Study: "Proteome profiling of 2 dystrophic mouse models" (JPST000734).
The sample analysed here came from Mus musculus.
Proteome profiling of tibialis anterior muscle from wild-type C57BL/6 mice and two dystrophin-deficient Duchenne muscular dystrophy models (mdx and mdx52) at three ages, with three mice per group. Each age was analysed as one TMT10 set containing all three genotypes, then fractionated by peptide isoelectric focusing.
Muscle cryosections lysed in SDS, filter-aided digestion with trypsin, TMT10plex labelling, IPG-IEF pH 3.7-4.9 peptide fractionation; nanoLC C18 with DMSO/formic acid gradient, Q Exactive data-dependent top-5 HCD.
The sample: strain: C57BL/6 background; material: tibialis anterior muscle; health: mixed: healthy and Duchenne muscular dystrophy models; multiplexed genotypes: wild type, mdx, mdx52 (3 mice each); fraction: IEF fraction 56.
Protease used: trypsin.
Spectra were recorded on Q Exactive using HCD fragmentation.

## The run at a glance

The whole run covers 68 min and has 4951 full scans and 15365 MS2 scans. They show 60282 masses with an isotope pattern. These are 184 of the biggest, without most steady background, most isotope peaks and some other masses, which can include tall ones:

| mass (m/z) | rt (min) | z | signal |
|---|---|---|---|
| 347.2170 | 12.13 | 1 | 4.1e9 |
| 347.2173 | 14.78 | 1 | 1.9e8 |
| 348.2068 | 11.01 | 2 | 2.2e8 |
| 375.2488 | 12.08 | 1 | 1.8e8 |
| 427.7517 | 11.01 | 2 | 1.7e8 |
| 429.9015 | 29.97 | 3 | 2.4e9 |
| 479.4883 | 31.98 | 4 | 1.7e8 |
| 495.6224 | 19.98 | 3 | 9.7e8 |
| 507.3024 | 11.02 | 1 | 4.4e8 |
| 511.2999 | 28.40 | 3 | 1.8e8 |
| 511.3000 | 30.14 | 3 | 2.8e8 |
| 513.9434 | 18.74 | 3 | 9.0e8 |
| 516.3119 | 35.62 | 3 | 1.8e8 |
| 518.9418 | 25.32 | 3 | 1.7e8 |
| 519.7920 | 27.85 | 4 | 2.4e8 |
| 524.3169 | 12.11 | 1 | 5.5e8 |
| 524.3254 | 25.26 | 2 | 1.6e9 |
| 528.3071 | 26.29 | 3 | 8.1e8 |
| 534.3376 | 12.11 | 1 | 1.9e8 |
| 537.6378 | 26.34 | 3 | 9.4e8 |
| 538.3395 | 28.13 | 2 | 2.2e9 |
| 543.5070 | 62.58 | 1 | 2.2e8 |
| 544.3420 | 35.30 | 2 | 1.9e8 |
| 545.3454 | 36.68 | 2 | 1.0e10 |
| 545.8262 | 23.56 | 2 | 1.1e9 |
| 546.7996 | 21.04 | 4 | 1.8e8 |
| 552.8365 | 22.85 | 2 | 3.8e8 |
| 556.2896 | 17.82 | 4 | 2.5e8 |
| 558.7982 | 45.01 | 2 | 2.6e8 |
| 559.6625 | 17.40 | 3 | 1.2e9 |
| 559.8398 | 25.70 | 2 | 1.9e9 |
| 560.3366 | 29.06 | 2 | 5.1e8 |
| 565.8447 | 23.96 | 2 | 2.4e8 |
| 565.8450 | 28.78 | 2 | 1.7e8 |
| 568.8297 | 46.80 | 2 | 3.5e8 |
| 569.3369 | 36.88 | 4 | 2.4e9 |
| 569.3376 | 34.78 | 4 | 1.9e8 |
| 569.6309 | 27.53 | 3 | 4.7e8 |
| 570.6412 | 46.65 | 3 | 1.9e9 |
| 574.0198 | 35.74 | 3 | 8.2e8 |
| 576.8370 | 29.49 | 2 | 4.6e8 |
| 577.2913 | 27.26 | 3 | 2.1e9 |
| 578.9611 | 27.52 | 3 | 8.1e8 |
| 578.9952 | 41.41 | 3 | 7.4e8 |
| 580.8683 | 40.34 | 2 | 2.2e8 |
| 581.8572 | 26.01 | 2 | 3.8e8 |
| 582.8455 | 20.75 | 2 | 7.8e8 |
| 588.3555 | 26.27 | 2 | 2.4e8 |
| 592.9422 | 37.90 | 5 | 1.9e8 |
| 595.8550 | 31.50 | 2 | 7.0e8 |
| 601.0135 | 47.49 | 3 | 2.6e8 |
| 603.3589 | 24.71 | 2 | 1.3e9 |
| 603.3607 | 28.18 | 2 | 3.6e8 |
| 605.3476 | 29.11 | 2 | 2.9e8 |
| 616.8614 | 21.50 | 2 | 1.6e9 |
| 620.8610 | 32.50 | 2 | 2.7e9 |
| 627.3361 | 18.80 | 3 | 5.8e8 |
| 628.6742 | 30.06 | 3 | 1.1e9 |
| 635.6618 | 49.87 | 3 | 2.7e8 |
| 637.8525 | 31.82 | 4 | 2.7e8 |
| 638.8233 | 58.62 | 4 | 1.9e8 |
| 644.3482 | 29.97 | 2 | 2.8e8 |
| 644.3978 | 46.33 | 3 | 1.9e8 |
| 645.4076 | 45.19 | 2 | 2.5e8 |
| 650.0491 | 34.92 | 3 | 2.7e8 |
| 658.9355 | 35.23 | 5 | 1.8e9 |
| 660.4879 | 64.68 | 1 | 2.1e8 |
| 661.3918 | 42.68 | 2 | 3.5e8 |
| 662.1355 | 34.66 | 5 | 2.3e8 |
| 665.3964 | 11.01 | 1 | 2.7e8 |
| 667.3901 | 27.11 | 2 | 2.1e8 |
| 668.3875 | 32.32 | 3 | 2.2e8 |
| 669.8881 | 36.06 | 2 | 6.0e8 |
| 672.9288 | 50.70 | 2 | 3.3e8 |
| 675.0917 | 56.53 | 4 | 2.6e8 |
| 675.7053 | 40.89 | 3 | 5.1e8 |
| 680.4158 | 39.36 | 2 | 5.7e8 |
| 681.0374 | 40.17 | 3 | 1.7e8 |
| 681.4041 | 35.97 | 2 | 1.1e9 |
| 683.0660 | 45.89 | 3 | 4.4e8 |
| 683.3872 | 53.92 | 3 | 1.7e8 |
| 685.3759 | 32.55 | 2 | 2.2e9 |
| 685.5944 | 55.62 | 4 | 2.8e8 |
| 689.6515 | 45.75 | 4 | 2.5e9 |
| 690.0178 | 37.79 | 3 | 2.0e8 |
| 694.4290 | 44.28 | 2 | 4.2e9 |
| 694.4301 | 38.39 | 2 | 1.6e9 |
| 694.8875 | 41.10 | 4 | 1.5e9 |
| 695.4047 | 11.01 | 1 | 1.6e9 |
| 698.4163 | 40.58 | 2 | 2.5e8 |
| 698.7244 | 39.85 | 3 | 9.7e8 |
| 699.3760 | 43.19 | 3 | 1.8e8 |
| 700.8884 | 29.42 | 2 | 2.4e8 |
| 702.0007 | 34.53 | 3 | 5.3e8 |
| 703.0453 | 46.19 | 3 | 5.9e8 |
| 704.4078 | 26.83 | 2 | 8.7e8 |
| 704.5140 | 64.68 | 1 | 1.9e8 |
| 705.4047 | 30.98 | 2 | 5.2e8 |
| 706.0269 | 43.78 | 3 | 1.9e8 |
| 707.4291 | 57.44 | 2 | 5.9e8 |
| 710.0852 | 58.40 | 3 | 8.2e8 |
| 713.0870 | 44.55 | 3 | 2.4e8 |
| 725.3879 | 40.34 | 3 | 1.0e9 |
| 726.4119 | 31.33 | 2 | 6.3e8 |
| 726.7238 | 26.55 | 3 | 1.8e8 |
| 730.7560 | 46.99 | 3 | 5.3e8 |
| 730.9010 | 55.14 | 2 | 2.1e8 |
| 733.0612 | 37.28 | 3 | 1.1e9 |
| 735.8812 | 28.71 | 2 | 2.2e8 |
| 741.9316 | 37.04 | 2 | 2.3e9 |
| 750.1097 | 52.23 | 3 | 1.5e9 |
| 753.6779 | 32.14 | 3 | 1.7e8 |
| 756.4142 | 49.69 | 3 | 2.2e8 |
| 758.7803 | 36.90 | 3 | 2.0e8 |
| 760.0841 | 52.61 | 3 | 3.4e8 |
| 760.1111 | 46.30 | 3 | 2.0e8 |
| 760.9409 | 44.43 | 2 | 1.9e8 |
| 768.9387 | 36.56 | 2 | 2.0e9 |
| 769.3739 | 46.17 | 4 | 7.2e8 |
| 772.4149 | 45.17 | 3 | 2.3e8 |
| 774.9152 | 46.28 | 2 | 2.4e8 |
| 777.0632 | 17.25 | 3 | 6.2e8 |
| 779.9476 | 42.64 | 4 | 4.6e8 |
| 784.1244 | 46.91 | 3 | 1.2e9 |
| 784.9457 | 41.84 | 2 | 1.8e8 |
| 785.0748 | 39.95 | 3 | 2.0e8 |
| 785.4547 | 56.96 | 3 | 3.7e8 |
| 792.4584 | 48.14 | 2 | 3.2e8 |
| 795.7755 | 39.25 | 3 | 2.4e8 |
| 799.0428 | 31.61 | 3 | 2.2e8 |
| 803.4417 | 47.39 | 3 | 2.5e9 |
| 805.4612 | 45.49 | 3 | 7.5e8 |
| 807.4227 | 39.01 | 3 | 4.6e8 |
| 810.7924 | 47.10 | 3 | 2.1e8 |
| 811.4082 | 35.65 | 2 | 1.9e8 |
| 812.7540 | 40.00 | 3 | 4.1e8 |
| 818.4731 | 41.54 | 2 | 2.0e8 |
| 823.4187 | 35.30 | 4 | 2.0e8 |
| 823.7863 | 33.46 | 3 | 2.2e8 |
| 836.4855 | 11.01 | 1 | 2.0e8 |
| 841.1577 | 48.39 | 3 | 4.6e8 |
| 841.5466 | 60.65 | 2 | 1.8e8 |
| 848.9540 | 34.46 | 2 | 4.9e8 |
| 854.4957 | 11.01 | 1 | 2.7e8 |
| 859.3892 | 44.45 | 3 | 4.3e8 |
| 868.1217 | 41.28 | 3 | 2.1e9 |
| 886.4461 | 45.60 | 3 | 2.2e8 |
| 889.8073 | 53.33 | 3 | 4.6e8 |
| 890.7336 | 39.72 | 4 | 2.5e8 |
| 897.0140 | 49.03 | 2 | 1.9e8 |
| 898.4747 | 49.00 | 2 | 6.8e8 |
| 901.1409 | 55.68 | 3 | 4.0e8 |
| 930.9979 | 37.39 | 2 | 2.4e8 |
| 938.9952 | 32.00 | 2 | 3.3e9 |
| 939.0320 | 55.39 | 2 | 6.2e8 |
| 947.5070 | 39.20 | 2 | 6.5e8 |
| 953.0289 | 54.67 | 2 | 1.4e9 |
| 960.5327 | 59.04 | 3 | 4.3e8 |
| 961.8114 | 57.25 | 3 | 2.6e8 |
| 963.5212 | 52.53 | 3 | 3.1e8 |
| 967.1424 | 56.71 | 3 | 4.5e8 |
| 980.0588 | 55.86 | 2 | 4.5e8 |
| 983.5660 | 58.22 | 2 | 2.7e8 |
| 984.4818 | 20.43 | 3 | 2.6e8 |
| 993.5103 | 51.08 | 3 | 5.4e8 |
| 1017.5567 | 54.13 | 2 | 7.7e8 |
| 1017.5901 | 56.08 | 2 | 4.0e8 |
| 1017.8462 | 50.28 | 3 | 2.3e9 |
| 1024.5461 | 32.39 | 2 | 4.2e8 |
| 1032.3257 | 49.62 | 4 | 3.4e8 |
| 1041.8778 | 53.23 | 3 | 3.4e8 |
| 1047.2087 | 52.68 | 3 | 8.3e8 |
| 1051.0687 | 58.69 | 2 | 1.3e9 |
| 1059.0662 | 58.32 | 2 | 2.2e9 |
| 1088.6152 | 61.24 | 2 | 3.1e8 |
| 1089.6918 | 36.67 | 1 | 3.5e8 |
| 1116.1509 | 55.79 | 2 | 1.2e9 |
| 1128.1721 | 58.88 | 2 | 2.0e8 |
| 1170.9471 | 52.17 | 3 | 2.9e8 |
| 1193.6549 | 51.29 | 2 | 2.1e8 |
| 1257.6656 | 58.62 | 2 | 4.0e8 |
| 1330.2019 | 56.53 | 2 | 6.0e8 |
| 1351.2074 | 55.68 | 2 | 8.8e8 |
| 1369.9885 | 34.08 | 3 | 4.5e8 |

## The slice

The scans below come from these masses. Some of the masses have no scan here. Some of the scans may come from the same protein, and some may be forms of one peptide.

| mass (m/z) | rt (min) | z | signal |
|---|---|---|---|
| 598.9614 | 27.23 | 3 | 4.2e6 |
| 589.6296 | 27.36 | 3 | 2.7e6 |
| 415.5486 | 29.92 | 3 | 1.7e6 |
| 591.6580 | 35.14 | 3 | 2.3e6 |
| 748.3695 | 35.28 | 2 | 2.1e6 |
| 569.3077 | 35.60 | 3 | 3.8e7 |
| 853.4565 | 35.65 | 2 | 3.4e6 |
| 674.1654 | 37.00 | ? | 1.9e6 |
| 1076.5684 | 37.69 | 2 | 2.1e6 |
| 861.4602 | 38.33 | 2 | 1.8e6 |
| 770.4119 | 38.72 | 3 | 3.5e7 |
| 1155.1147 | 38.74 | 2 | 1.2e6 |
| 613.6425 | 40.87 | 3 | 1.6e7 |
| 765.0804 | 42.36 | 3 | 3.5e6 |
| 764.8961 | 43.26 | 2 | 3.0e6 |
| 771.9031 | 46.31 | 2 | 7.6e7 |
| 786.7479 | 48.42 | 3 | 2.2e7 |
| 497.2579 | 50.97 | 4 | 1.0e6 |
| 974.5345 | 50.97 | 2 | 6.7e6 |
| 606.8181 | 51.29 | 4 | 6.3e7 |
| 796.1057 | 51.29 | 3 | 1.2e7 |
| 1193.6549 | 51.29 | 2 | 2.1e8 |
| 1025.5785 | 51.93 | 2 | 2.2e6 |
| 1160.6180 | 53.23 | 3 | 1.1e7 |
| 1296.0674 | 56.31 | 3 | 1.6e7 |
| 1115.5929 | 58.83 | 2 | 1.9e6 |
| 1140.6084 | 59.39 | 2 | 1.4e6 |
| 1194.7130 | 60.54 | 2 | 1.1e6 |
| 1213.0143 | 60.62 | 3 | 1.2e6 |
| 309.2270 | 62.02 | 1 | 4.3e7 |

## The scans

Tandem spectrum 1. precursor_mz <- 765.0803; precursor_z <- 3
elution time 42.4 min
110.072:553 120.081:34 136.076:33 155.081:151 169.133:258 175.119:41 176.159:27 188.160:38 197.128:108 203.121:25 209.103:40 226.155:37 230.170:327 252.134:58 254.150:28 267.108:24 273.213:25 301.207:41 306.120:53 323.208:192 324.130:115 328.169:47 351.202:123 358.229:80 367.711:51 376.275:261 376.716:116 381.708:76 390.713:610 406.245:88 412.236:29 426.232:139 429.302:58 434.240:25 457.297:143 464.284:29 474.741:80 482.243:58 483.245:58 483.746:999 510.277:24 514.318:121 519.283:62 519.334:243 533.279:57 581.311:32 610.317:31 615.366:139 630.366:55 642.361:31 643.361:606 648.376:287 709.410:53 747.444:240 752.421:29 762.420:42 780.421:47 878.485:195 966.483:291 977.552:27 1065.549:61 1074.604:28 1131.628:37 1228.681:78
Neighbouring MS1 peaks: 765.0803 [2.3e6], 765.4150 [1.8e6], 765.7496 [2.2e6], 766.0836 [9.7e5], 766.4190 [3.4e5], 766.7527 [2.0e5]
Suggested sequence: (+229.16)-AGVGEHADVPGPVMVEE(+14.02)K(+229.16) (prob. 90%)
Annotation: 110.07: imm H, 155.08: int(PG), 169.13: int(VP-CO), 197.13: int(VP), 209.10: int(HA), 230.17: tag ion, 252.13: int(PGP), 254.15: int(VPG), 267.11: int(EH), 273.21: a_1, 301.21: b_1, 306.12: int(GEH-H2O), 324.13: int(GEH), 328.17: int(PVM), 351.20: int(VPGP), 358.23: b_2, 376.28: y_1, 381.71: b_6-H2O++, 390.71: b_6++, 426.23: b_7++, 429.30: a_3, 457.30: b_3, 474.74: b_8-H2O++, 482.24: int(PGPVM), 483.75: b_8++, 514.32: b_4, 519.33: y_2, 533.28: b_9++, 581.31: int(PGPVMV), 610.32: b_11++, 615.37: a_5, 630.37: y_3-H2O, 643.36: b_5, 648.38: y_3, 747.44: y_4, 752.42: a_6, 780.42: b_6, 878.49: y_5, 966.48: b_8, 977.55: y_6, 1065.55: b_9, 1074.60: y_7, 1131.63: y_8, 1228.68: y_9

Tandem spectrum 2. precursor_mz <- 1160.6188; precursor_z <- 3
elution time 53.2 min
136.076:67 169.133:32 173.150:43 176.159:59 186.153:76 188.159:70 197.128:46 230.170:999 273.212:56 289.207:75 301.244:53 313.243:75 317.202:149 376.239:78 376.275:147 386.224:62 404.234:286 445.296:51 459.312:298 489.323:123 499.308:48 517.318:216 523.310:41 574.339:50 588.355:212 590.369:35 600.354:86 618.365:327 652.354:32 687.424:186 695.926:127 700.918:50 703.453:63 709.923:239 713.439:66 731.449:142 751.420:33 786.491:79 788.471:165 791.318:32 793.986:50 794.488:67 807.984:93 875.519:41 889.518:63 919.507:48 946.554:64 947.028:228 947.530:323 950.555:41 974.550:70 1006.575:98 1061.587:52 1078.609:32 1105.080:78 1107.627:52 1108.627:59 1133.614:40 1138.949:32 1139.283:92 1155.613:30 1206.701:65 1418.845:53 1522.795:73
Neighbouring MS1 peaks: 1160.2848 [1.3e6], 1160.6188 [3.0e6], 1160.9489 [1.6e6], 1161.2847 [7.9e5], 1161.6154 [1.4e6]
Suggested sequence: (+229.16)-SSITLGWSK(+229.16)PVYDGGSDVTGYVVEM(+15.99)K(+229.16) with an M+1 precursor (prob. 99%)
Annotation: 136.08: imm Y, 169.13: int(PV-CO), 197.13: int(PV), 230.17: tag ion, 289.21: a_1, 317.20: b_1, 376.24: a_2, 376.28: y_1, 386.22: b_2-H2O, 404.23: b_2, 445.30: int(SK(+229.16)), 459.31: y_2-CH4SO, 489.32: a_3, 499.31: b_3-H2O, 517.32: b_3, 523.31: y_2, 588.36: y_3-CH4SO, 590.37: a_4, 600.35: b_4-H2O, 618.37: b_4, 652.35: y_3, 687.42: y_4-CH4SO, 700.92: b_9-H2O++, 703.45: a_5, 709.92: b_9++, 713.44: b_5-H2O, 731.45: b_5, 751.42: y_4, 786.49: y_5-CH4SO, 788.47: b_6, 807.98: b_11++, 889.52: b_12++, 946.55: a_7, 947.03: b_13++, 947.53: b_13++ isotope, 974.55: b_7, 1006.58: y_7-CH4SO, 1061.59: b_8, 1105.08: b_17++, 1107.63: y_8-CH4SO, 1108.63: y_8-CH4SO isotope, 1138.95: precursor-CH4SO+++, 1139.28: precursor-CH4SO+++ isotope, 1418.85: b_9, 1522.80: y_13-CH4SO

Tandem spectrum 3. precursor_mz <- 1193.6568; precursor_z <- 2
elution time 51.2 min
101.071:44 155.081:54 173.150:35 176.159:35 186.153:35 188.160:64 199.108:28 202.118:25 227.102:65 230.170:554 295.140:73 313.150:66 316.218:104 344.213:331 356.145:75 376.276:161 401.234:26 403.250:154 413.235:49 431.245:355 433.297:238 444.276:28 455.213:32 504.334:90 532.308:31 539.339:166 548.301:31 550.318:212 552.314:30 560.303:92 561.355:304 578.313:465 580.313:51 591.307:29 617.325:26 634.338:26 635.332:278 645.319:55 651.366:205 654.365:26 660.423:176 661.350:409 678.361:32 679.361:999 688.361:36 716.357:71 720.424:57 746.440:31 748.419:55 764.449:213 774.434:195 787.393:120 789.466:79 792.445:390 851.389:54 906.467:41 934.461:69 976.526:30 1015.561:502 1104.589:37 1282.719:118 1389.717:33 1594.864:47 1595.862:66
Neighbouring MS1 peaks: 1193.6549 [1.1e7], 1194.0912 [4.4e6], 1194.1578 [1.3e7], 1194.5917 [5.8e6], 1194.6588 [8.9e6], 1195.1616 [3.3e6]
Suggested sequence: (+229.16)-NSFTIPSQPGIPEEVGAGK(+229.16) (prob. 99%)
Annotation: 101.07: imm Q, 155.08: int(PG), 199.11: int(PE-CO), 227.10: int(PE), 230.17: tag ion, 295.14: int(PSQ-H2O), 313.15: int(PSQ), 316.22: a_1, 344.21: b_1, 356.15: int(PEE), 376.28: y_1, 403.25: a_2, 413.24: b_2-H2O, 431.25: b_2, 433.30: y_2, 455.21: int(PEEV), 504.33: y_3, 550.32: a_3, 560.30: b_3-H2O, 561.36: y_4, 578.31: b_3, 580.31: int(PSQPGI), 651.37: a_4, 660.42: y_5, 661.35: b_4-H2O, 679.36: b_4, 764.45: a_5, 774.43: b_5-H2O, 789.47: y_6, 792.45: b_5, 976.53: b_7, 1015.56: y_8, 1104.59: b_8, 1282.72: y_11, 1594.86: y_14, 1595.86: y_14 isotope

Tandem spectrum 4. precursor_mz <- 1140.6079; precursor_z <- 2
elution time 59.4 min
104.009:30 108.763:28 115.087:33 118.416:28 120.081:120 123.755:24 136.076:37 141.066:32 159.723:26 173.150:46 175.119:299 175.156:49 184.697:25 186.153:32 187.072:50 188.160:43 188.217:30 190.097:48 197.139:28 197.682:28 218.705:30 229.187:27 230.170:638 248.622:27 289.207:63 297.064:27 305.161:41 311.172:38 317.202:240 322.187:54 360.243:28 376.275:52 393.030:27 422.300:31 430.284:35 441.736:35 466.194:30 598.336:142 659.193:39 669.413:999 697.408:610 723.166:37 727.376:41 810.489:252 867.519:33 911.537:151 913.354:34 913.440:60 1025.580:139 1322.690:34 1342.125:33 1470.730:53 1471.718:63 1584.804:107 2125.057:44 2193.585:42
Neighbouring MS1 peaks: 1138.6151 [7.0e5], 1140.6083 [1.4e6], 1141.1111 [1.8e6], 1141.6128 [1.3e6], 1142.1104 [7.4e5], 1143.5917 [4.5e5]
Suggested sequence: (+229.16)-SLD(-18.01)AVITNLTQGEEYLFR (prob. 85%)
Annotation: 120.08: imm F, 136.08: imm Y, 175.12: y_1, 187.07: int(GE), 230.17: tag ion, 289.21: a_1, 305.16: y_2-NH3, 317.20: b_1, 322.19: y_2, 430.28: b_2, 598.34: b_4, 669.41: a_5, 697.41: b_5, 727.38: y_5, 810.49: b_6, 911.54: b_7, 913.44: y_7, 1025.58: b_8, 1470.73: y_12

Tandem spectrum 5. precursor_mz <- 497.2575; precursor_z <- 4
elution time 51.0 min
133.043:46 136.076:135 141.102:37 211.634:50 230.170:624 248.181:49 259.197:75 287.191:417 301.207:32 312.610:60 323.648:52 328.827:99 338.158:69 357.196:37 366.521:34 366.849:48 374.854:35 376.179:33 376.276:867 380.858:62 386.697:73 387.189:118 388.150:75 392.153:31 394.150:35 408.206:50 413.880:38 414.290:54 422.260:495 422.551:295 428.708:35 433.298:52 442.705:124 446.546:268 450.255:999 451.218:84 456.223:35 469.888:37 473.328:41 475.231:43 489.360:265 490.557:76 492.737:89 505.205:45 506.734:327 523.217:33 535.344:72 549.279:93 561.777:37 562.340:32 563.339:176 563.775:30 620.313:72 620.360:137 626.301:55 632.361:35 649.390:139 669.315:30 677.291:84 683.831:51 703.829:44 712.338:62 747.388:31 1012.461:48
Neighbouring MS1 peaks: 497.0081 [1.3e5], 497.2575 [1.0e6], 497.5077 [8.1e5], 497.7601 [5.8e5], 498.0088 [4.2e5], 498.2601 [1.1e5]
Suggested sequence: (+229.16)-GYLGPEQLPDC(+57.02)LK(+229.16), carrying a calcium ion in place of two protons (+37.947 Da) at an undetermined site (prob. 90%)
Annotation: 133.04: imm C(cam), 136.08: imm Y, 230.17: tag ion, 259.20: a_1, 287.19: b_1, 376.28: y_1, 422.26: a_2, 450.26: b_2, 489.36: y_2, 535.34: a_3, 563.34: b_3, 620.36: b_4, 626.30: y_8-H2O++, 632.36: y_3-NH3, 649.39: y_3, 683.83: y_9++, 703.83: y_10-NH3++, 712.34: y_10++, 747.39: y_4-NH3, 1012.46: b_7

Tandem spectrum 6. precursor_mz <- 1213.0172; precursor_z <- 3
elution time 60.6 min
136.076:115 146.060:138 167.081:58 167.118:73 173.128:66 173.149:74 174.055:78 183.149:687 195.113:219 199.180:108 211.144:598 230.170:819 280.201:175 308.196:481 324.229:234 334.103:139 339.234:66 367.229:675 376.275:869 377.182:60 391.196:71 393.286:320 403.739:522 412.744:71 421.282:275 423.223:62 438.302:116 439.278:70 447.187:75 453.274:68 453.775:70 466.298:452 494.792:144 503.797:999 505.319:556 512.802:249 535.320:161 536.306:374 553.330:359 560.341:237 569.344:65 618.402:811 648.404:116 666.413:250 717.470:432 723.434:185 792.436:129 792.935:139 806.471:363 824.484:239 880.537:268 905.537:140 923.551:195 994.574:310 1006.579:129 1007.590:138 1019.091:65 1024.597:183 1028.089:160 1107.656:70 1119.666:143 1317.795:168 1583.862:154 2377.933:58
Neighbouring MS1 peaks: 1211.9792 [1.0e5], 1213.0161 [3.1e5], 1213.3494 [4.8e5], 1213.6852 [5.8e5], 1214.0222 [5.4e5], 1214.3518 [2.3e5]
Suggested sequence: (+229.16)-HVSLGTVTLLW(+31.99)DPPLIDGGSPIINYVIEK(+229.16) (prob. 85%)
Annotation: 136.08: imm Y, 167.12: int(PP-CO), 183.15: int(PL-CO), 195.11: int(PP), 211.14: int(PL), 230.17: tag ion, 308.20: int(PPL), 324.23: int(PLI), 334.10: int(W(+31.99)D), 339.23: a_1, 367.23: b_1, 376.28: y_1, 377.18: int(NYV), 391.20: int(INY), 403.74: b_6-H2O++, 412.74: b_6++, 421.28: int(PPLI), 423.22: int(DPPL), 438.30: a_2, 447.19: int(LW(+31.99)D), 453.27: b_7-H2O++, 453.78: b_7-H2O++ isotope, 466.30: b_2, 503.80: b_8-H2O++, 505.32: y_2, 512.80: b_8++, 535.32: b_3-H2O, 536.31: int(PPLID), 553.33: b_3, 560.34: b_9-H2O++, 569.34: b_9++, 618.40: y_3, 648.40: b_4-H2O, 666.41: b_4, 717.47: y_4, 723.43: b_5, 792.44: b_12++, 792.94: b_12++ isotope, 806.47: b_6-H2O, 824.48: b_6, 880.54: y_5, 905.54: b_7-H2O, 923.55: b_7, 994.57: y_6, 1006.58: b_8-H2O, 1007.59: b_8-H2O isotope, 1024.60: b_8, 1107.66: y_7, 1119.67: b_9-H2O, 1317.80: y_9, 1583.86: b_12

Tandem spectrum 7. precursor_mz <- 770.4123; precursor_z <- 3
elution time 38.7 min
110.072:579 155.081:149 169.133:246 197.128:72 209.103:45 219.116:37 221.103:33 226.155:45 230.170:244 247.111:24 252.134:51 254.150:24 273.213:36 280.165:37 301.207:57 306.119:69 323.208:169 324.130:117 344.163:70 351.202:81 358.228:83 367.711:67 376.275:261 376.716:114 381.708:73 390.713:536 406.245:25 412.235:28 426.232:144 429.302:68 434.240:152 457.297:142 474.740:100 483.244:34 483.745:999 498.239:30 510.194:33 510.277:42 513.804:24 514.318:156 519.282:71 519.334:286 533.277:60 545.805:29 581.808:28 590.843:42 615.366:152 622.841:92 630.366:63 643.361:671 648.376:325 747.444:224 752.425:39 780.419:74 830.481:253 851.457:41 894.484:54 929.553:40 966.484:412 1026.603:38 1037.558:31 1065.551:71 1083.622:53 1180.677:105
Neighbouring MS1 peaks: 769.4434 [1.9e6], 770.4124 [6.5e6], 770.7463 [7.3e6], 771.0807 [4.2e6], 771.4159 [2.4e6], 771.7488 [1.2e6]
Compared with scan 1, this peptide measures about 16.00 Da heavier. Shared peaks include that scan's b_8, b_8++, b_9, b_9++, y_1, y_2, y_3 and y_4. Moved by the same mass: that scan's y_5 to 894.48.
Suggested sequence: (+229.16)-AGVGEHADVPGPVM(+15.99)VEE(+14.02)K(+229.16) (prob. 90%)
Annotation: 110.07: imm H, 155.08: int(PG), 169.13: int(VP-CO), 197.13: int(VP), 209.10: int(HA), 219.12: int(VM(+15.99)-CO), 230.17: tag ion, 247.11: int(VM(+15.99)), 252.13: int(PGP), 254.15: int(VPG), 273.21: a_1, 301.21: b_1, 306.12: int(GEH-H2O), 324.13: int(GEH), 344.16: int(PVM(+15.99)), 351.20: int(VPGP), 358.23: b_2, 376.28: y_1, 381.71: b_6-H2O++, 390.71: b_6++, 426.23: b_7++, 429.30: a_3, 457.30: b_3, 474.74: b_8-H2O++, 483.75: b_8++, 498.24: int(PGPVM(+15.99)), 513.80: y_7-CH4SO++, 514.32: b_4, 519.33: y_2, 533.28: b_9++, 545.81: y_7++, 581.81: b_10++, 590.84: y_9-CH4SO++, 615.37: a_5, 622.84: y_9++, 630.37: y_3-H2O, 643.36: b_5, 648.38: y_3, 747.44: y_4, 752.43: a_6, 780.42: b_6, 830.48: y_5-CH4SO, 851.46: b_7, 894.48: y_5, 929.55: y_6-CH4SO, 966.48: b_8, 1026.60: y_7-CH4SO, 1037.56: a_9, 1065.55: b_9, 1083.62: y_8-CH4SO, 1180.68: y_9-CH4SO

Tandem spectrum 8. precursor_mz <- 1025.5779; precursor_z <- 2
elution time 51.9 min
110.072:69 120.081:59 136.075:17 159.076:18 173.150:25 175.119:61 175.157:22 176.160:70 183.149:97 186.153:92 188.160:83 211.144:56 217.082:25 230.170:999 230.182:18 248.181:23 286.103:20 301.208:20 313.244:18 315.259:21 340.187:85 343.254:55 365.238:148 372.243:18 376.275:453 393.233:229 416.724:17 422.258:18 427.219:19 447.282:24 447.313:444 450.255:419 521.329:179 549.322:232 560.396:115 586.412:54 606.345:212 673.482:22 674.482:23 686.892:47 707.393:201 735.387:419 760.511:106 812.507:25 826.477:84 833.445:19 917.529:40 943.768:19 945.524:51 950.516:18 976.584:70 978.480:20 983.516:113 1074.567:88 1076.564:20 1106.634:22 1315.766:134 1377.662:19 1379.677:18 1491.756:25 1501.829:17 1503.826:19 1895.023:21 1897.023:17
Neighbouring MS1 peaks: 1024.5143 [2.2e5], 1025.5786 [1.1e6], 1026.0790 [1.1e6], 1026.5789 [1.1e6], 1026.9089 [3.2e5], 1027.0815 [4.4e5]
Suggested sequence: (+229.16)-YGVGEPLESESLIAK(+229.16) (prob. 99%)
Annotation: 136.08: imm Y, 183.15: int(PL-CO), 211.14: int(PL), 217.08: int(ES), 230.17: tag ion, 340.19: int(EPL), 365.24: a_1, 376.28: y_1, 393.23: b_1, 422.26: a_2, 427.22: int(PLES), 447.31: y_2, 450.26: b_2, 521.33: a_3, 549.32: b_3, 560.40: y_3, 606.35: b_4, 673.48: y_4, 707.39: a_5, 735.39: b_5, 760.51: y_5, 917.53: a_7, 945.52: b_7, 976.58: y_7, 1074.57: b_8, 1315.77: y_10, 1377.66: b_11, 1501.83: y_12

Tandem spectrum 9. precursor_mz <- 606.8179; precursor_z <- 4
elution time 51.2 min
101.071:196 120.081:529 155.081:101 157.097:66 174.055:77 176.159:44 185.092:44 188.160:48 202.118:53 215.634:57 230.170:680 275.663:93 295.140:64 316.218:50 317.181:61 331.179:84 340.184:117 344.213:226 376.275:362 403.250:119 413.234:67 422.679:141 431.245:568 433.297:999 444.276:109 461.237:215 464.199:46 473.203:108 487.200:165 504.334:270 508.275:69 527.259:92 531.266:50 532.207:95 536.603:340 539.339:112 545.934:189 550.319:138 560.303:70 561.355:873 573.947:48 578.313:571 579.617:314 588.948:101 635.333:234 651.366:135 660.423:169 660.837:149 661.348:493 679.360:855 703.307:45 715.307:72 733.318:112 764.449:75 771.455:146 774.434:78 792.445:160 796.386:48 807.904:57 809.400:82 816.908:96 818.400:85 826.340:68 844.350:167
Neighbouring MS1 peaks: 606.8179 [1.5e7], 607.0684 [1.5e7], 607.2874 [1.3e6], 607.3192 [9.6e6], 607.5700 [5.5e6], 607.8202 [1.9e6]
Relative to scan 3, this peptide measures about 37.94 Da heavier. The peaks in common include scan 3's b_3, b_4, b_5, y_1, y_2, y_3, y_4 and y_5.
Suggested sequence: (+229.16)-NSFTIPSQPGIPEEVGAGK(+229.16) with a calcium ion in place of two protons (+37.947 Da) (unlocalised) (prob. 90%)
Annotation: 101.07: imm Q, 120.08: imm F, 155.08: int(PG), 157.10: int(VG), 185.09: int(PS), 230.17: tag ion, 316.22: a_1, 344.21: b_1, 376.28: y_1, 403.25: a_2, 413.23: b_2-H2O, 431.25: b_2, 433.30: y_2, 504.33: y_3, 527.26: y_8++, 532.21: int(PGIPE(+37.95)), 550.32: a_3, 560.30: b_3-H2O, 561.36: y_4, 578.31: b_3, 651.37: a_4, 660.42: y_5, 660.84: y_11++, 661.35: b_4-H2O, 679.36: b_4, 764.45: a_5, 771.46: y_6-H2O, 774.43: b_5-H2O, 792.45: b_5, 807.90: y_14-H2O++, 816.91: y_14++

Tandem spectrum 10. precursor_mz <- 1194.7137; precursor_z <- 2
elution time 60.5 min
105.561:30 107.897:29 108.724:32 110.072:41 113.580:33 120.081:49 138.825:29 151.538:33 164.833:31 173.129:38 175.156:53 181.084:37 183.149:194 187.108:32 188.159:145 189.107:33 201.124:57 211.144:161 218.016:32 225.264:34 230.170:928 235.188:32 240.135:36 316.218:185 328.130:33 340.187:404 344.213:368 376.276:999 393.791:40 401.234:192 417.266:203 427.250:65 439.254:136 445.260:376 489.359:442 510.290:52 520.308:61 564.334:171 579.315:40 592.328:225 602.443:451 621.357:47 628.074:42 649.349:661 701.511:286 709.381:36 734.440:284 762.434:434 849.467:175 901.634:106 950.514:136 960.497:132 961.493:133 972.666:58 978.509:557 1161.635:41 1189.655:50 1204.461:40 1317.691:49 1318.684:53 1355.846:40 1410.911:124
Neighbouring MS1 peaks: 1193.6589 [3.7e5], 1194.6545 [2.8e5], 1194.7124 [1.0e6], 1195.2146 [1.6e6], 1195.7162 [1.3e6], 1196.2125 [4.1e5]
Suggested sequence: (+229.16)-NTFGISEPLEVASIVIIK(+229.16) (prob. 99%)
Annotation: 120.08: imm F, 173.13: int(IS-CO), 183.15: int(PL-CO), 201.12: int(IS), 211.14: int(PL), 230.17: tag ion, 316.22: a_1, 340.19: int(EPL), 344.21: b_1, 376.28: y_1, 417.27: a_2, 427.25: b_2-H2O, 439.25: int(PLEV), 445.26: b_2, 489.36: y_2, 510.29: int(PLEVA), 564.33: a_3, 592.33: b_3, 602.44: y_3, 621.36: a_4, 649.35: b_4, 701.51: y_4, 734.44: a_5, 762.43: b_5, 849.47: b_6, 901.63: y_6, 950.51: a_7, 960.50: b_7-H2O, 961.49: b_7-H2O isotope, 972.67: y_7, 978.51: b_7, 1317.69: b_10, 1318.68: b_10 isotope, 1410.91: y_11

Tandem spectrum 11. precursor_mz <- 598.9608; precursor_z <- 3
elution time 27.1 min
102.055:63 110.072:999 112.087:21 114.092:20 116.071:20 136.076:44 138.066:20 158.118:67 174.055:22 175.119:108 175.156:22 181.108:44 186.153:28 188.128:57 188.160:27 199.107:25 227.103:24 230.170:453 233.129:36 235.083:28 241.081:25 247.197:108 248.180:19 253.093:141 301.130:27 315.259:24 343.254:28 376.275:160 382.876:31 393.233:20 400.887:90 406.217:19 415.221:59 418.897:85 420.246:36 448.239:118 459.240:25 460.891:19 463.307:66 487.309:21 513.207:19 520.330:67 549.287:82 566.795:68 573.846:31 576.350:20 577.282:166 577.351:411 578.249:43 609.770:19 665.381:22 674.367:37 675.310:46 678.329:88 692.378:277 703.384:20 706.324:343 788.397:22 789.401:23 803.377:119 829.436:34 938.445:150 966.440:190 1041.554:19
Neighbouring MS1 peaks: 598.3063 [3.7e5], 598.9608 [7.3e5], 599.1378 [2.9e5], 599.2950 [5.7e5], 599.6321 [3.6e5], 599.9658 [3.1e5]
Suggested sequence: (+229.16)-W(+31.99)EEPYHDGGSK(+229.16) (prob. 90%)
Annotation: 102.06: imm E, 110.07: imm H, 136.08: imm Y, 199.11: int(EP-CO), 227.10: int(EP), 230.17: tag ion, 253.09: int(HD), 301.13: int(YH), 376.28: y_1, 406.22: y_6-H2O++, 415.22: y_6++, 420.25: a_1, 448.24: b_1, 463.31: y_2, 513.21: int(PYHD), 520.33: y_3, 549.29: a_2, 577.28: b_2, 577.35: y_4, 609.77: b_7++, 674.37: y_5-H2O, 678.33: a_3, 692.38: y_5, 706.32: b_3, 803.38: b_4, 829.44: y_6, 938.45: a_5, 966.44: b_5

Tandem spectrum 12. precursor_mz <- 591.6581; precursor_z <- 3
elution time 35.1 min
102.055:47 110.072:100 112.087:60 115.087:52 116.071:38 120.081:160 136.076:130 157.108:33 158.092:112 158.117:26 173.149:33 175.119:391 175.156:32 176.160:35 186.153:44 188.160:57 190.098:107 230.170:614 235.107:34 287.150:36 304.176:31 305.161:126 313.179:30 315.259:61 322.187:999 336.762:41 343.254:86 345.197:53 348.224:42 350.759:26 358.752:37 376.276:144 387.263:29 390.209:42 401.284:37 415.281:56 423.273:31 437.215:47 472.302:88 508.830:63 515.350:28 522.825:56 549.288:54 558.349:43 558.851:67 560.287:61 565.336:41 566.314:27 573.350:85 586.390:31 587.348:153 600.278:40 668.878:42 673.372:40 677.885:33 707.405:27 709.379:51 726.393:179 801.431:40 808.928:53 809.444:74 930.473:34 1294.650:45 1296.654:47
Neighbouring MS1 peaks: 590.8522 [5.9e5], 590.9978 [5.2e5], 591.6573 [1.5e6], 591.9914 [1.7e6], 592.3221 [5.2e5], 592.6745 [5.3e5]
Suggested sequence: (+229.16)-LK(+229.16)ENTEYN(+0.98)FR (prob. 99%)
Annotation: 102.06: imm E, 112.09: imm R-NH3, 120.08: imm F, 136.08: imm Y, 157.11: y_1-H2O, 158.09: y_1-NH3, 175.12: y_1, 230.17: tag ion, 304.18: y_2-H2O, 305.16: y_2-NH3, 315.26: a_1, 322.19: y_2, 343.25: b_1, 350.76: b_2++, 415.28: b_3++, 437.22: y_3, 472.30: b_4++, 522.83: b_5++, 587.35: b_6++, 600.28: y_4, 668.88: b_7++, 726.39: b_8++

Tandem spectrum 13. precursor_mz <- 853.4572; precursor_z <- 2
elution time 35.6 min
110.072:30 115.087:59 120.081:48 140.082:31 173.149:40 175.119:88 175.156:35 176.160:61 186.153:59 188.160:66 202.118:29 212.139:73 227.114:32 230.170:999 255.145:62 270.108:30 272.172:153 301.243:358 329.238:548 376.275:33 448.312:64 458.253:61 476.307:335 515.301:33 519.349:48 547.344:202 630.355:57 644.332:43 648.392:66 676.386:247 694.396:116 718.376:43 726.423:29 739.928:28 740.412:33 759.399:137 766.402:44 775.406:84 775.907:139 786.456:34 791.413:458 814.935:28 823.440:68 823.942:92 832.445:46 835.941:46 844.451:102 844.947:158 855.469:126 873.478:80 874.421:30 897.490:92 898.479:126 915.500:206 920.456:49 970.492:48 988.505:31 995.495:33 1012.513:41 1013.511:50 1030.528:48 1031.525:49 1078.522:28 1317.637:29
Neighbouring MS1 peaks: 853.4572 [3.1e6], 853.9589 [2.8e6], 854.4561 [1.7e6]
Suggested sequence: (+229.16)-VFAEN(+0.98)ETGLSRPR (prob. 99%)
Annotation: 120.08: imm F, 175.12: y_1, 230.17: tag ion, 255.15: y_2-NH3, 272.17: y_2, 301.24: a_1, 329.24: b_1, 448.31: a_2, 458.25: y_8++, 476.31: b_2, 515.30: y_4, 519.35: a_3, 547.34: b_3, 648.39: a_4, 676.39: b_4, 766.40: b_12++, 786.46: y_7, 791.41: b_5, 844.45: precursor-H2O++, 844.95: precursor-NH3++, 897.49: y_8-H2O, 898.48: y_8-NH3, 915.50: y_8, 920.46: b_6, 1012.51: y_9-H2O, 1013.51: y_9-H2O isotope, 1030.53: y_9, 1031.53: y_9 isotope, 1078.52: b_8

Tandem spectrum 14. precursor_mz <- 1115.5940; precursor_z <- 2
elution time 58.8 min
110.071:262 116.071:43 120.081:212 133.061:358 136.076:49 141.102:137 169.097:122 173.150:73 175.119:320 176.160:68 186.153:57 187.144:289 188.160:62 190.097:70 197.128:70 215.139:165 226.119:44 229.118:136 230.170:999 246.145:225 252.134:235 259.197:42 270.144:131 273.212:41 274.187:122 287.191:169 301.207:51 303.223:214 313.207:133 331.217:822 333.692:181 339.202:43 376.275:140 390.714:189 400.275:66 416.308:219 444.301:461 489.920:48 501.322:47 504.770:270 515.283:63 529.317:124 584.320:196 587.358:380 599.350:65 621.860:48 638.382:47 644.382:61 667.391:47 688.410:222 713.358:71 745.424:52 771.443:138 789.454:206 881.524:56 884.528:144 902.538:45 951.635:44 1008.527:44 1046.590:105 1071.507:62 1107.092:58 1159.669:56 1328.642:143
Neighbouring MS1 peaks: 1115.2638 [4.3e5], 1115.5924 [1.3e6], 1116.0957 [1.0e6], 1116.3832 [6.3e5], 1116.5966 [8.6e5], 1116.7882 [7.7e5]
Suggested sequence: (+229.16)-TLE(+14.02)TTISGLTAGEEYVFR (prob. 90%)
Annotation: 120.08: imm F, 136.08: imm Y, 175.12: y_1, 187.14: int(TI-CO), 197.13: int(TI-H2O), 215.14: int(TI), 230.17: tag ion, 303.22: a_1, 331.22: b_1, 416.31: a_2, 444.30: b_2, 584.32: y_4, 587.36: b_3, 688.41: b_4, 713.36: y_5, 771.44: b_5-H2O, 789.45: b_5, 884.53: b_6-H2O, 902.54: b_6, 1046.59: b_8, 1071.51: y_9, 1159.67: b_9, 1328.64: y_12

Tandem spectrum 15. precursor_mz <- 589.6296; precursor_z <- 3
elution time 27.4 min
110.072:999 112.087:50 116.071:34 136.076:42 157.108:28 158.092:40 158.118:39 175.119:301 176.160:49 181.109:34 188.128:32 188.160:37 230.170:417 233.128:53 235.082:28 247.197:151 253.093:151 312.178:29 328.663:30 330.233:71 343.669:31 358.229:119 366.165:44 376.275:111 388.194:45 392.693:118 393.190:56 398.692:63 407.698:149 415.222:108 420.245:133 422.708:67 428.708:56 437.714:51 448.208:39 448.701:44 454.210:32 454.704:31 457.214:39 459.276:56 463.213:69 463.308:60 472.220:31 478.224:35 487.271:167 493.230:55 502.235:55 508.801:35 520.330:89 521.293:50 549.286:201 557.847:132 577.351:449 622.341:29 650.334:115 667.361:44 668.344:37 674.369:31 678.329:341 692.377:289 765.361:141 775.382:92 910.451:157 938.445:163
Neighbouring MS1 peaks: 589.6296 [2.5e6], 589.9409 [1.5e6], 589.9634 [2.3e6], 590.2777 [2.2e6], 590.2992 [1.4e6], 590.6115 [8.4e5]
Compared with scan 11, the neutral mass is about 27.99 Da lighter. The peaks in common include scan 11's y_1, y_2, y_3, y_4, y_5 and y_6++. Shifted by that mass: scan 11's b_1 to 420.25, b_2 to 549.29, b_3 to 678.33, b_4 to 775.38, b_5 to 938.45.
Suggested sequence: (+229.16)-W(+3.99)EEPYHDGGSK(+229.16) (prob. 90%)
Annotation: 110.07: imm H, 136.08: imm Y, 230.17: tag ion, 253.09: int(HD), 376.28: y_1, 415.22: y_6++, 420.25: b_1, 463.31: y_2, 520.33: y_3, 521.29: a_2, 549.29: b_2, 577.35: y_4, 650.33: a_3, 674.37: y_5-H2O, 678.33: b_3, 692.38: y_5, 775.38: b_4, 910.45: a_5, 938.45: b_5

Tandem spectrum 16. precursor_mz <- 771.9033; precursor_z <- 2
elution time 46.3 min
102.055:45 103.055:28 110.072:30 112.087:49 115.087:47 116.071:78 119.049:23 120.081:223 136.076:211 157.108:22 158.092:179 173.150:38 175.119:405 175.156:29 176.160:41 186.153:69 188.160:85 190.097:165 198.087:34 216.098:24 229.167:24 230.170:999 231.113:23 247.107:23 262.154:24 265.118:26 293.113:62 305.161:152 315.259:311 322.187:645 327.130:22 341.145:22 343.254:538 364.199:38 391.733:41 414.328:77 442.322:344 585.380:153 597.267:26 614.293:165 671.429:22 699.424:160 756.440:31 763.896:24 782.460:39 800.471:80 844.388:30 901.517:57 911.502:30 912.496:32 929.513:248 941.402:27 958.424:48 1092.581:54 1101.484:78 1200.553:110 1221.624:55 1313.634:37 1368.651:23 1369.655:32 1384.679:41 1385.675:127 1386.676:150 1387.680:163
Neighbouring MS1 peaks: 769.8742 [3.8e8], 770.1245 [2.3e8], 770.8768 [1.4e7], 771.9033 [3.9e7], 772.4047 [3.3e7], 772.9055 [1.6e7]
Suggested sequence: (+229.16)-LVE(+14.02)NTEYEFR (prob. 90%)
Annotation: 102.06: imm E, 112.09: imm R-NH3, 120.08: imm F, 136.08: imm Y, 157.11: y_1-H2O, 158.09: y_1-NH3, 175.12: y_1, 198.09: int(NT-H2O), 216.10: int(NT), 230.17: tag ion, 265.12: int(EY-CO), 293.11: int(EY), 305.16: y_2-NH3, 315.26: a_1, 322.19: y_2, 343.25: b_1, 414.33: a_2, 442.32: b_2, 585.38: b_3, 597.27: y_4-NH3, 614.29: y_4, 671.43: a_4, 699.42: b_4, 782.46: b_5-H2O, 800.47: b_5, 844.39: y_6, 901.52: a_6, 911.50: b_6-H2O, 929.51: b_6, 941.40: y_7-NH3, 958.42: y_7, 1092.58: b_7, 1101.48: y_8, 1200.55: y_9, 1221.62: b_8

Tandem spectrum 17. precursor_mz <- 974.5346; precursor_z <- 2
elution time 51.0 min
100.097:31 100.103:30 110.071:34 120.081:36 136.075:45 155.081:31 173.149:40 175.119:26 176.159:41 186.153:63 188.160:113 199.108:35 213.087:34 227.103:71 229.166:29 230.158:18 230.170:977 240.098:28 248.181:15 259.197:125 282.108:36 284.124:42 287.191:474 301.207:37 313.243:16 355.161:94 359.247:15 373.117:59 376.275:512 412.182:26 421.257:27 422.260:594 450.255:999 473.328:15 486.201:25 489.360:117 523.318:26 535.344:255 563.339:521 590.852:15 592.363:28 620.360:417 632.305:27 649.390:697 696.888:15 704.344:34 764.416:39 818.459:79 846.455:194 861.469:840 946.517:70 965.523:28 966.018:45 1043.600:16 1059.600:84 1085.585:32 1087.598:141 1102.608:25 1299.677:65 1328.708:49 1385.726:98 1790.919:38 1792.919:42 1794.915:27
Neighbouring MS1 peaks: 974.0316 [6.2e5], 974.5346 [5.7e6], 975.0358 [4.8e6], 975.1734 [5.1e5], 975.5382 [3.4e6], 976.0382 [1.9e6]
Compared with scan 5, the neutral mass is about 37.95 Da lighter. Shared peaks include scan 5's b_1, b_2, b_3, b_4, y_1, y_2 and y_3.
Suggested sequence: (+229.16)-GYLGPEQLPDC(+57.02)LK(+229.16) (prob. 99%)
Annotation: 136.08: imm Y, 155.08: int(GP), 199.11: int(PE-CO), 213.09: int(PD), 227.10: int(PE), 230.17: tag ion, 259.20: a_1, 284.12: int(GPE), 287.19: b_1, 355.16: int(PEQ), 359.25: y_1-NH3, 373.12: int(PDC(+57.02)), 376.28: y_1, 412.18: int(GPEQ), 422.26: a_2, 450.26: b_2, 486.20: int(LPDC(+57.02)), 489.36: y_2, 535.34: a_3, 563.34: b_3, 592.36: a_4, 620.36: b_4, 649.39: y_3, 764.42: y_4, 818.46: a_6, 846.46: b_6, 861.47: y_5, 965.52: precursor-H2O++, 966.02: precursor-NH3++, 1059.60: a_8, 1085.59: y_7-NH3, 1087.60: b_8, 1102.61: y_7, 1299.68: b_10, 1328.71: y_9, 1385.73: y_10

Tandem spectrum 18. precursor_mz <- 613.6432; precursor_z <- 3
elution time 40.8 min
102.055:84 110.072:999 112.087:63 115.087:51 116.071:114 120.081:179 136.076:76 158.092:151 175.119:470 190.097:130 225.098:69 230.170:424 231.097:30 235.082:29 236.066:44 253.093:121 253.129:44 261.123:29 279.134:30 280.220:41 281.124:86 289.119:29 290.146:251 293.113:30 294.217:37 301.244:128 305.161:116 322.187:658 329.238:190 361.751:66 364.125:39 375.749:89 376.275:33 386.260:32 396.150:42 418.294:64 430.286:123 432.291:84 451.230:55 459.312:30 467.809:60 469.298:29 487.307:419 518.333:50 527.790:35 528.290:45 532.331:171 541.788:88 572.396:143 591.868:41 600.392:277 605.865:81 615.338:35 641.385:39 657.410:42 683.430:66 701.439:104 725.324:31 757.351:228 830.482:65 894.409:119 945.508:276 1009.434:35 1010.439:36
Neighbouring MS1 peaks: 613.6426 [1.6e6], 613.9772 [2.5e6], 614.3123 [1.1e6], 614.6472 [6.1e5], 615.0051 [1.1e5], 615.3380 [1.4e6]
Suggested sequence: (+229.16)-VTGLTEDHE(+14.02)YEFR (prob. 85%)
Annotation: 102.06: imm E, 110.07: imm H, 112.09: imm R-NH3, 120.08: imm F, 136.08: imm Y, 158.09: y_1-NH3, 175.12: y_1, 225.10: int(DH-CO), 230.17: tag ion, 231.10: int(TE), 253.09: int(DH), 253.13: int(HE(+14.02)-CO), 281.12: int(HE(+14.02)), 293.11: int(YE), 301.24: a_1, 305.16: y_2-NH3, 322.19: y_2, 329.24: b_1, 396.15: int(DHE(+14.02)), 430.29: b_2, 451.23: y_3, 459.31: a_3, 469.30: b_3-H2O, 487.31: b_3, 541.79: b_8++, 572.40: a_4, 600.39: b_4, 683.43: b_5-H2O, 701.44: b_5, 757.35: y_5, 830.48: b_6, 894.41: y_6, 945.51: b_7, 1009.43: y_7, 1010.44: y_7 isotope

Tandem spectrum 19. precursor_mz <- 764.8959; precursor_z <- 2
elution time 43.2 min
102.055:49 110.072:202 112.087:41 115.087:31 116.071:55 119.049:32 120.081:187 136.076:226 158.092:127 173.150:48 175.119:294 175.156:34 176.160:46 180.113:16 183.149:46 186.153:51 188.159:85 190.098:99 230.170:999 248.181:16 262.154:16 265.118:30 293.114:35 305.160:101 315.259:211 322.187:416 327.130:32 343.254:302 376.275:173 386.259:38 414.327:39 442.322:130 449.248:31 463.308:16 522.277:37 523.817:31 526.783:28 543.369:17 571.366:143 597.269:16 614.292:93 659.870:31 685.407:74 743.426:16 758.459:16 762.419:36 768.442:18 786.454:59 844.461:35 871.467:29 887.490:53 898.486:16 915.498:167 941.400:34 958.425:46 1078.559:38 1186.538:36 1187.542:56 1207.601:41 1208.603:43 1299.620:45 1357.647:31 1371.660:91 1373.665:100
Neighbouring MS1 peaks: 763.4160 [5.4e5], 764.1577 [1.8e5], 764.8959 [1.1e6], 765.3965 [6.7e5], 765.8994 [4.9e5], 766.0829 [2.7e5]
Relative to scan 16, this peptide measures about 14.01 Da lighter. The peaks in common include that scan's b_1, b_2, y_1, y_2, y_4 and y_7. Shifted by that mass: scan 16's b_3 to 571.37, b_4 to 685.41, b_5 to 786.45, b_6 to 915.50, b_7 to 1078.56.
Suggested sequence: (+229.16)-LVENTEYEFR (prob. 99%)
Annotation: 102.06: imm E, 112.09: imm R-NH3, 120.08: imm F, 136.08: imm Y, 158.09: y_1-NH3, 175.12: y_1, 230.17: tag ion, 265.12: int(EY-CO), 293.11: int(EY), 305.16: y_2-NH3, 315.26: a_1, 322.19: y_2, 343.25: b_1, 414.33: a_2, 442.32: b_2, 543.37: a_3, 571.37: b_3, 597.27: y_4-NH3, 614.29: y_4, 685.41: b_4, 758.46: a_5, 768.44: b_5-H2O, 786.45: b_5, 915.50: b_6, 941.40: y_7-NH3, 958.43: y_7, 1078.56: b_7, 1186.54: y_9, 1207.60: b_8, 1208.60: b_8 isotope

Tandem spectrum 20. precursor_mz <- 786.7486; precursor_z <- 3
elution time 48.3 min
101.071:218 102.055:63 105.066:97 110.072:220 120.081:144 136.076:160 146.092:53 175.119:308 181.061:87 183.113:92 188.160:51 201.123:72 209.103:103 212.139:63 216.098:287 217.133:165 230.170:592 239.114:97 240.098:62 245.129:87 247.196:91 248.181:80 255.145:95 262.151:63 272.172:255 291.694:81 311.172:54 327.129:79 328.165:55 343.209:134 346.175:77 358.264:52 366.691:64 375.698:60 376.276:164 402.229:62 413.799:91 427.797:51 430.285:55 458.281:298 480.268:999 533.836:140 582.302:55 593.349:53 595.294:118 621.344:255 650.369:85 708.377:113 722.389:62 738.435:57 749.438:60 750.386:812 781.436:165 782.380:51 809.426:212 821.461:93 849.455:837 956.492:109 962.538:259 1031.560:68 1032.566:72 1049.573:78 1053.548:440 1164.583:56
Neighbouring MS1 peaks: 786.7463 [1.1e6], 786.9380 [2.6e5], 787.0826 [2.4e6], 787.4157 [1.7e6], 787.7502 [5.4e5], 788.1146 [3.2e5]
Suggested sequence: (+229.16)-K(+100.02)YEVLSQQPFTLDHAPR (prob. 90%)
Annotation: 101.07: imm Q, 102.06: imm E, 110.07: imm H, 120.08: imm F, 136.08: imm Y, 175.12: y_1, 183.11: int(LS-H2O), 201.12: int(LS), 209.10: int(HA), 216.10: int(SQ), 217.13: int(PF-CO), 230.17: tag ion, 245.13: int(PF), 255.15: y_2-NH3, 272.17: y_2, 328.17: int(PFT-H2O), 343.21: y_3, 346.18: int(PFT), 366.69: b_3-H2O++, 375.70: b_3++, 430.29: a_1, 458.28: b_1, 480.27: y_4, 582.30: y_10-H2O++, 593.35: a_2, 595.29: y_5, 621.34: b_2, 708.38: y_6, 722.39: a_3, 750.39: b_3, 809.43: y_7, 821.46: a_4, 849.46: b_4, 956.49: y_8, 962.54: b_5, 1031.56: b_6-H2O, 1032.57: b_6-H2O isotope, 1049.57: b_6, 1053.55: y_9, 1164.58: y_10-NH3

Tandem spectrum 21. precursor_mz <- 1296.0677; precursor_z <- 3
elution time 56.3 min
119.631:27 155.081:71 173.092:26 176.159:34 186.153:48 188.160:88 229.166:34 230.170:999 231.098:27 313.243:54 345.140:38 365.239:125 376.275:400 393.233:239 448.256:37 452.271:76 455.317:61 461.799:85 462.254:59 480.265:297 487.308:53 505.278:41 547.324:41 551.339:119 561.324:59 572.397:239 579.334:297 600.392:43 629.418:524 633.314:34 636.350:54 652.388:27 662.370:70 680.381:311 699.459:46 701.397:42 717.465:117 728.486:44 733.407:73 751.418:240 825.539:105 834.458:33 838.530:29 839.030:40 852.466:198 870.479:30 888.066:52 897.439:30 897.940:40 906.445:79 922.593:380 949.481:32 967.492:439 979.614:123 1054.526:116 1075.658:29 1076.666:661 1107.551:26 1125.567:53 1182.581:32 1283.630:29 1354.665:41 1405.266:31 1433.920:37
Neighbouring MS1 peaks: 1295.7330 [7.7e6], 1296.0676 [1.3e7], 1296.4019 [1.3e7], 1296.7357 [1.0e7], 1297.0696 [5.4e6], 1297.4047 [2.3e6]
Suggested sequence: (+229.16)-YSVTATN(+0.98)SAGTATENLSVIVLEK(+229.16)PGPPVGPVK(+229.16) with an M+1 precursor (prob. 90%)
Annotation: 155.08: int(PG), 173.09: int(TA), 230.17: tag ion, 231.10: int(TE), 345.14: int(TEN), 365.24: a_1, 376.28: y_1, 393.23: b_1, 448.26: int(PGPPV), 452.27: a_2, 455.32: int(K(+229.16)P), 461.80: y_7++, 462.25: b_2-H2O, 480.27: b_2, 487.31: int(EK(+229.16)), 505.28: int(PGPPVG), 547.32: int(PPVGPV), 551.34: a_3, 561.32: b_3-H2O, 572.40: y_3, 579.33: b_3, 600.39: int(LEK(+229.16)), 629.42: y_4, 652.39: a_4, 662.37: b_4-H2O, 680.38: b_4, 699.46: int(VLEK(+229.16)), 717.47: y_10++, 728.49: y_5, 733.41: b_5-H2O, 751.42: b_5, 825.54: y_6, 834.46: b_6-H2O, 838.53: y_12++, 839.03: y_12++ isotope, 852.47: b_6, 888.07: y_13++, 922.59: y_7, 949.48: b_7-H2O, 967.49: b_7, 979.61: y_8, 1054.53: b_8, 1076.67: y_9, 1107.55: b_9-H2O, 1125.57: b_9, 1182.58: b_10, 1283.63: b_11, 1354.67: b_12, 1405.27: b_23++, 1433.92: y_10

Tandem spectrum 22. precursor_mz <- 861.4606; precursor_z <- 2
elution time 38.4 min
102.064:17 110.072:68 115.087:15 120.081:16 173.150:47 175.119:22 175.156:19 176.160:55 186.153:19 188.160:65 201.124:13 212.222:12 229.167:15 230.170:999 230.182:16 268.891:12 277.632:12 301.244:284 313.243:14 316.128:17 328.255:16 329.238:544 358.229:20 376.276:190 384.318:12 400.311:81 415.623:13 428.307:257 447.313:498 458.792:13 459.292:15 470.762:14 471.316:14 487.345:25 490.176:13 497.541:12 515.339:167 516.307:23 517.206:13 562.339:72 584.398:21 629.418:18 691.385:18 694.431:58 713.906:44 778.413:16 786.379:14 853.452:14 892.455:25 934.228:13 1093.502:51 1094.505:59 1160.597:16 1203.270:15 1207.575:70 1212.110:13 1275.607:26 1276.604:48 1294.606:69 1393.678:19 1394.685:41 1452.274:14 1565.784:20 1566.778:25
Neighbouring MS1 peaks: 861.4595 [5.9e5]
Suggested sequence: (+229.16)-VVSPW(+31.99)NSEDAK(+229.16) (prob. 90%)
Annotation: 230.17: tag ion, 301.24: a_1, 316.13: int(PW(+31.99)), 329.24: b_1, 376.28: y_1, 400.31: a_2, 428.31: b_2, 447.31: y_2, 487.35: a_3, 515.34: b_3, 517.21: int(SPW(+31.99)N), 562.34: y_3, 691.39: y_4, 778.41: y_5, 892.46: y_6, 1093.50: y_7-NH3, 1094.51: y_7-NH3 isotope, 1207.58: y_8, 1275.61: b_9, 1276.60: y_9-H2O, 1294.61: y_9, 1393.68: y_10

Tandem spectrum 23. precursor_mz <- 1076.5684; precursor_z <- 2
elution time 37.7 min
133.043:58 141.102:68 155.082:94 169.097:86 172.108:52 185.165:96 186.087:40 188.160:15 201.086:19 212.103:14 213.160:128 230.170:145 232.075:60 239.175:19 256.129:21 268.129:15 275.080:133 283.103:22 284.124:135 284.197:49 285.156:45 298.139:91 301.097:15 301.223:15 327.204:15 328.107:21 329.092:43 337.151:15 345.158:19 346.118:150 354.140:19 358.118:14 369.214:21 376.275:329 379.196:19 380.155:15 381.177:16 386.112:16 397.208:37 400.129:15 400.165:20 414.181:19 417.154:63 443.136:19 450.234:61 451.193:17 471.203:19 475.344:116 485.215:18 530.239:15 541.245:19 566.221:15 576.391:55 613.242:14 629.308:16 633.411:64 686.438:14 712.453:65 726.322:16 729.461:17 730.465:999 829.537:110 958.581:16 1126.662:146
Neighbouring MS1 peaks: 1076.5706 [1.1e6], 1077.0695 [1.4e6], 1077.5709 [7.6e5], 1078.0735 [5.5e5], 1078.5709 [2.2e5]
Suggested sequence: VLAC(+57.02)NAGGPGEPAEVPGTVK(+229.16) (prob. 99%)
Annotation: 133.04: imm C(cam), 141.10: int(PA-CO), 155.08: int(GP), 169.10: int(PA), 185.17: a_2, 186.09: int(NA), 201.09: int(AE), 212.10: int(GGP), 213.16: b_2, 230.17: tag ion, 232.08: int(AC(+57.02)), 256.13: int(PGT), 275.08: int(C(+57.02)N), 284.12: int(PGE), 284.20: b_3, 298.14: int(EPA), 345.16: int(LAC(+57.02)), 346.12: int(AC(+57.02)N), 376.28: y_1, 381.18: int(PGEP), 397.21: int(PAEV), 417.15: int(AC(+57.02)NA), 475.34: y_2, 541.25: b_5-NH3, 576.39: y_3, 629.31: b_6, 633.41: y_4, 712.45: y_5-H2O, 726.32: b_8-NH3, 730.47: y_5, 829.54: y_6, 958.58: y_7, 1126.66: y_9

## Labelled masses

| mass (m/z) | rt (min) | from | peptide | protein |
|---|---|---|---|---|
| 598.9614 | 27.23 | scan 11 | (+229.16)-W(+31.99)EEPYHDGGSK(+229.16) | Ttn |
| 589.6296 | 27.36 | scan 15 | (+229.16)-W(+3.99)EEPYHDGGSK(+229.16) | Ttn |
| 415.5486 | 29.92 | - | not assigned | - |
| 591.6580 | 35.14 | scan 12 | (+229.16)-LK(+229.16)ENTEYN(+0.98)FR | Ttn |
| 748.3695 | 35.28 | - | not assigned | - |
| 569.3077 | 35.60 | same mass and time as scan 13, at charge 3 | (+229.16)-VFAEN(+0.98)ETGLSRPR | Ttn |
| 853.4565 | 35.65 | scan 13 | (+229.16)-VFAEN(+0.98)ETGLSRPR | Ttn |
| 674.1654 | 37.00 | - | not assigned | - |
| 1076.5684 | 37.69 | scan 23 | VLAC(+57.02)NAGGPGEPAEVPGTVK(+229.16) | Ttn |
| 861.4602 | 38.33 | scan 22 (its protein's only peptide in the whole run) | (+229.16)-VVSPW(+31.99)NSEDAK(+229.16) | Pdhb (rests on one peptide) |
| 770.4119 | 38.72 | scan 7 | (+229.16)-AGVGEHADVPGPVM(+15.99)VEE(+14.02)K(+229.16) | Ttn |
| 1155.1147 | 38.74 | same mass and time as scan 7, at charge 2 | (+229.16)-AGVGEHADVPGPVM(+15.99)VEE(+14.02)K(+229.16) | Ttn |
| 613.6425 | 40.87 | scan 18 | (+229.16)-VTGLTEDHE(+14.02)YEFR | Ttn |
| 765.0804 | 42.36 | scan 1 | (+229.16)-AGVGEHADVPGPVMVEE(+14.02)K(+229.16) | Ttn |
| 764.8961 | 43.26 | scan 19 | (+229.16)-LVENTEYEFR | Ttn |
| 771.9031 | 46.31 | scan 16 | (+229.16)-LVE(+14.02)NTEYEFR | Ttn |
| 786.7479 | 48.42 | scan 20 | (+229.16)-K(+100.02)YEVLSQQPFTLDHAPR | Ttn |
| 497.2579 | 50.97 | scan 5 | (+229.16)-GYLGPEQLPDC(+57.02)LK(+229.16) + a calcium ion in place of two protons (+37.947 Da) (site open) | Mdh2 |
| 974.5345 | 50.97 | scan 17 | (+229.16)-GYLGPEQLPDC(+57.02)LK(+229.16) | Mdh2 |
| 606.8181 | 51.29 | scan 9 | (+229.16)-NSFTIPSQPGIPEEVGAGK(+229.16) with a calcium ion in place of two protons (+37.947 Da) (unlocalised) | Ttn |
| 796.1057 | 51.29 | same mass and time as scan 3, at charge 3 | (+229.16)-NSFTIPSQPGIPEEVGAGK(+229.16) | Ttn |
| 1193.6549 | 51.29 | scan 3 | (+229.16)-NSFTIPSQPGIPEEVGAGK(+229.16) | Ttn |
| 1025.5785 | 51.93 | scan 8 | (+229.16)-YGVGEPLESESLIAK(+229.16) | Ttn |
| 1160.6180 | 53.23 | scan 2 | (+229.16)-SSITLGWSK(+229.16)PVYDGGSDVTGYVVEM(+15.99)K(+229.16) with an M+1 precursor | Ttn |
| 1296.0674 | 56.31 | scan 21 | (+229.16)-YSVTATN(+0.98)SAGTATENLSVIVLEK(+229.16)PGPPVGPVK(+229.16) with an M+1 precursor | Ttn |
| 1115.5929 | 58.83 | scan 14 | (+229.16)-TLE(+14.02)TTISGLTAGEEYVFR | Ttn |
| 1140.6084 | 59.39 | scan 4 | (+229.16)-SLD(-18.01)AVITNLTQGEEYLFR | Ttn |
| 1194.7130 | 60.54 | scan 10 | (+229.16)-NTFGISEPLEVASIVIIK(+229.16) | Ttn |
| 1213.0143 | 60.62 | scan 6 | (+229.16)-HVSLGTVTLLW(+31.99)DPPLIDGGSPIINYVIEK(+229.16) | Ttn |
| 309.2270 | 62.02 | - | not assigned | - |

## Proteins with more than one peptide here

- Scans 1, 2, 3, 4, 6, 7, 8, 9, 10, 11, 12, 13, 14, 15, 16, 18, 19, 20, 21 and 23: 16 peptides of Titin (Ttn, A2ASS6). These scans cover residues 24506-24520, 24708-24725, 24974-24991, 25669-25681, 26171-26202, 26857-26866, 27139-27156, 28970-28995, 29165-29193, 30397-30406, 30650-30660, 31024-31042, 31896-31915, 32294-32306, 32591-32608 and 34148-34164 of its 35213 residues.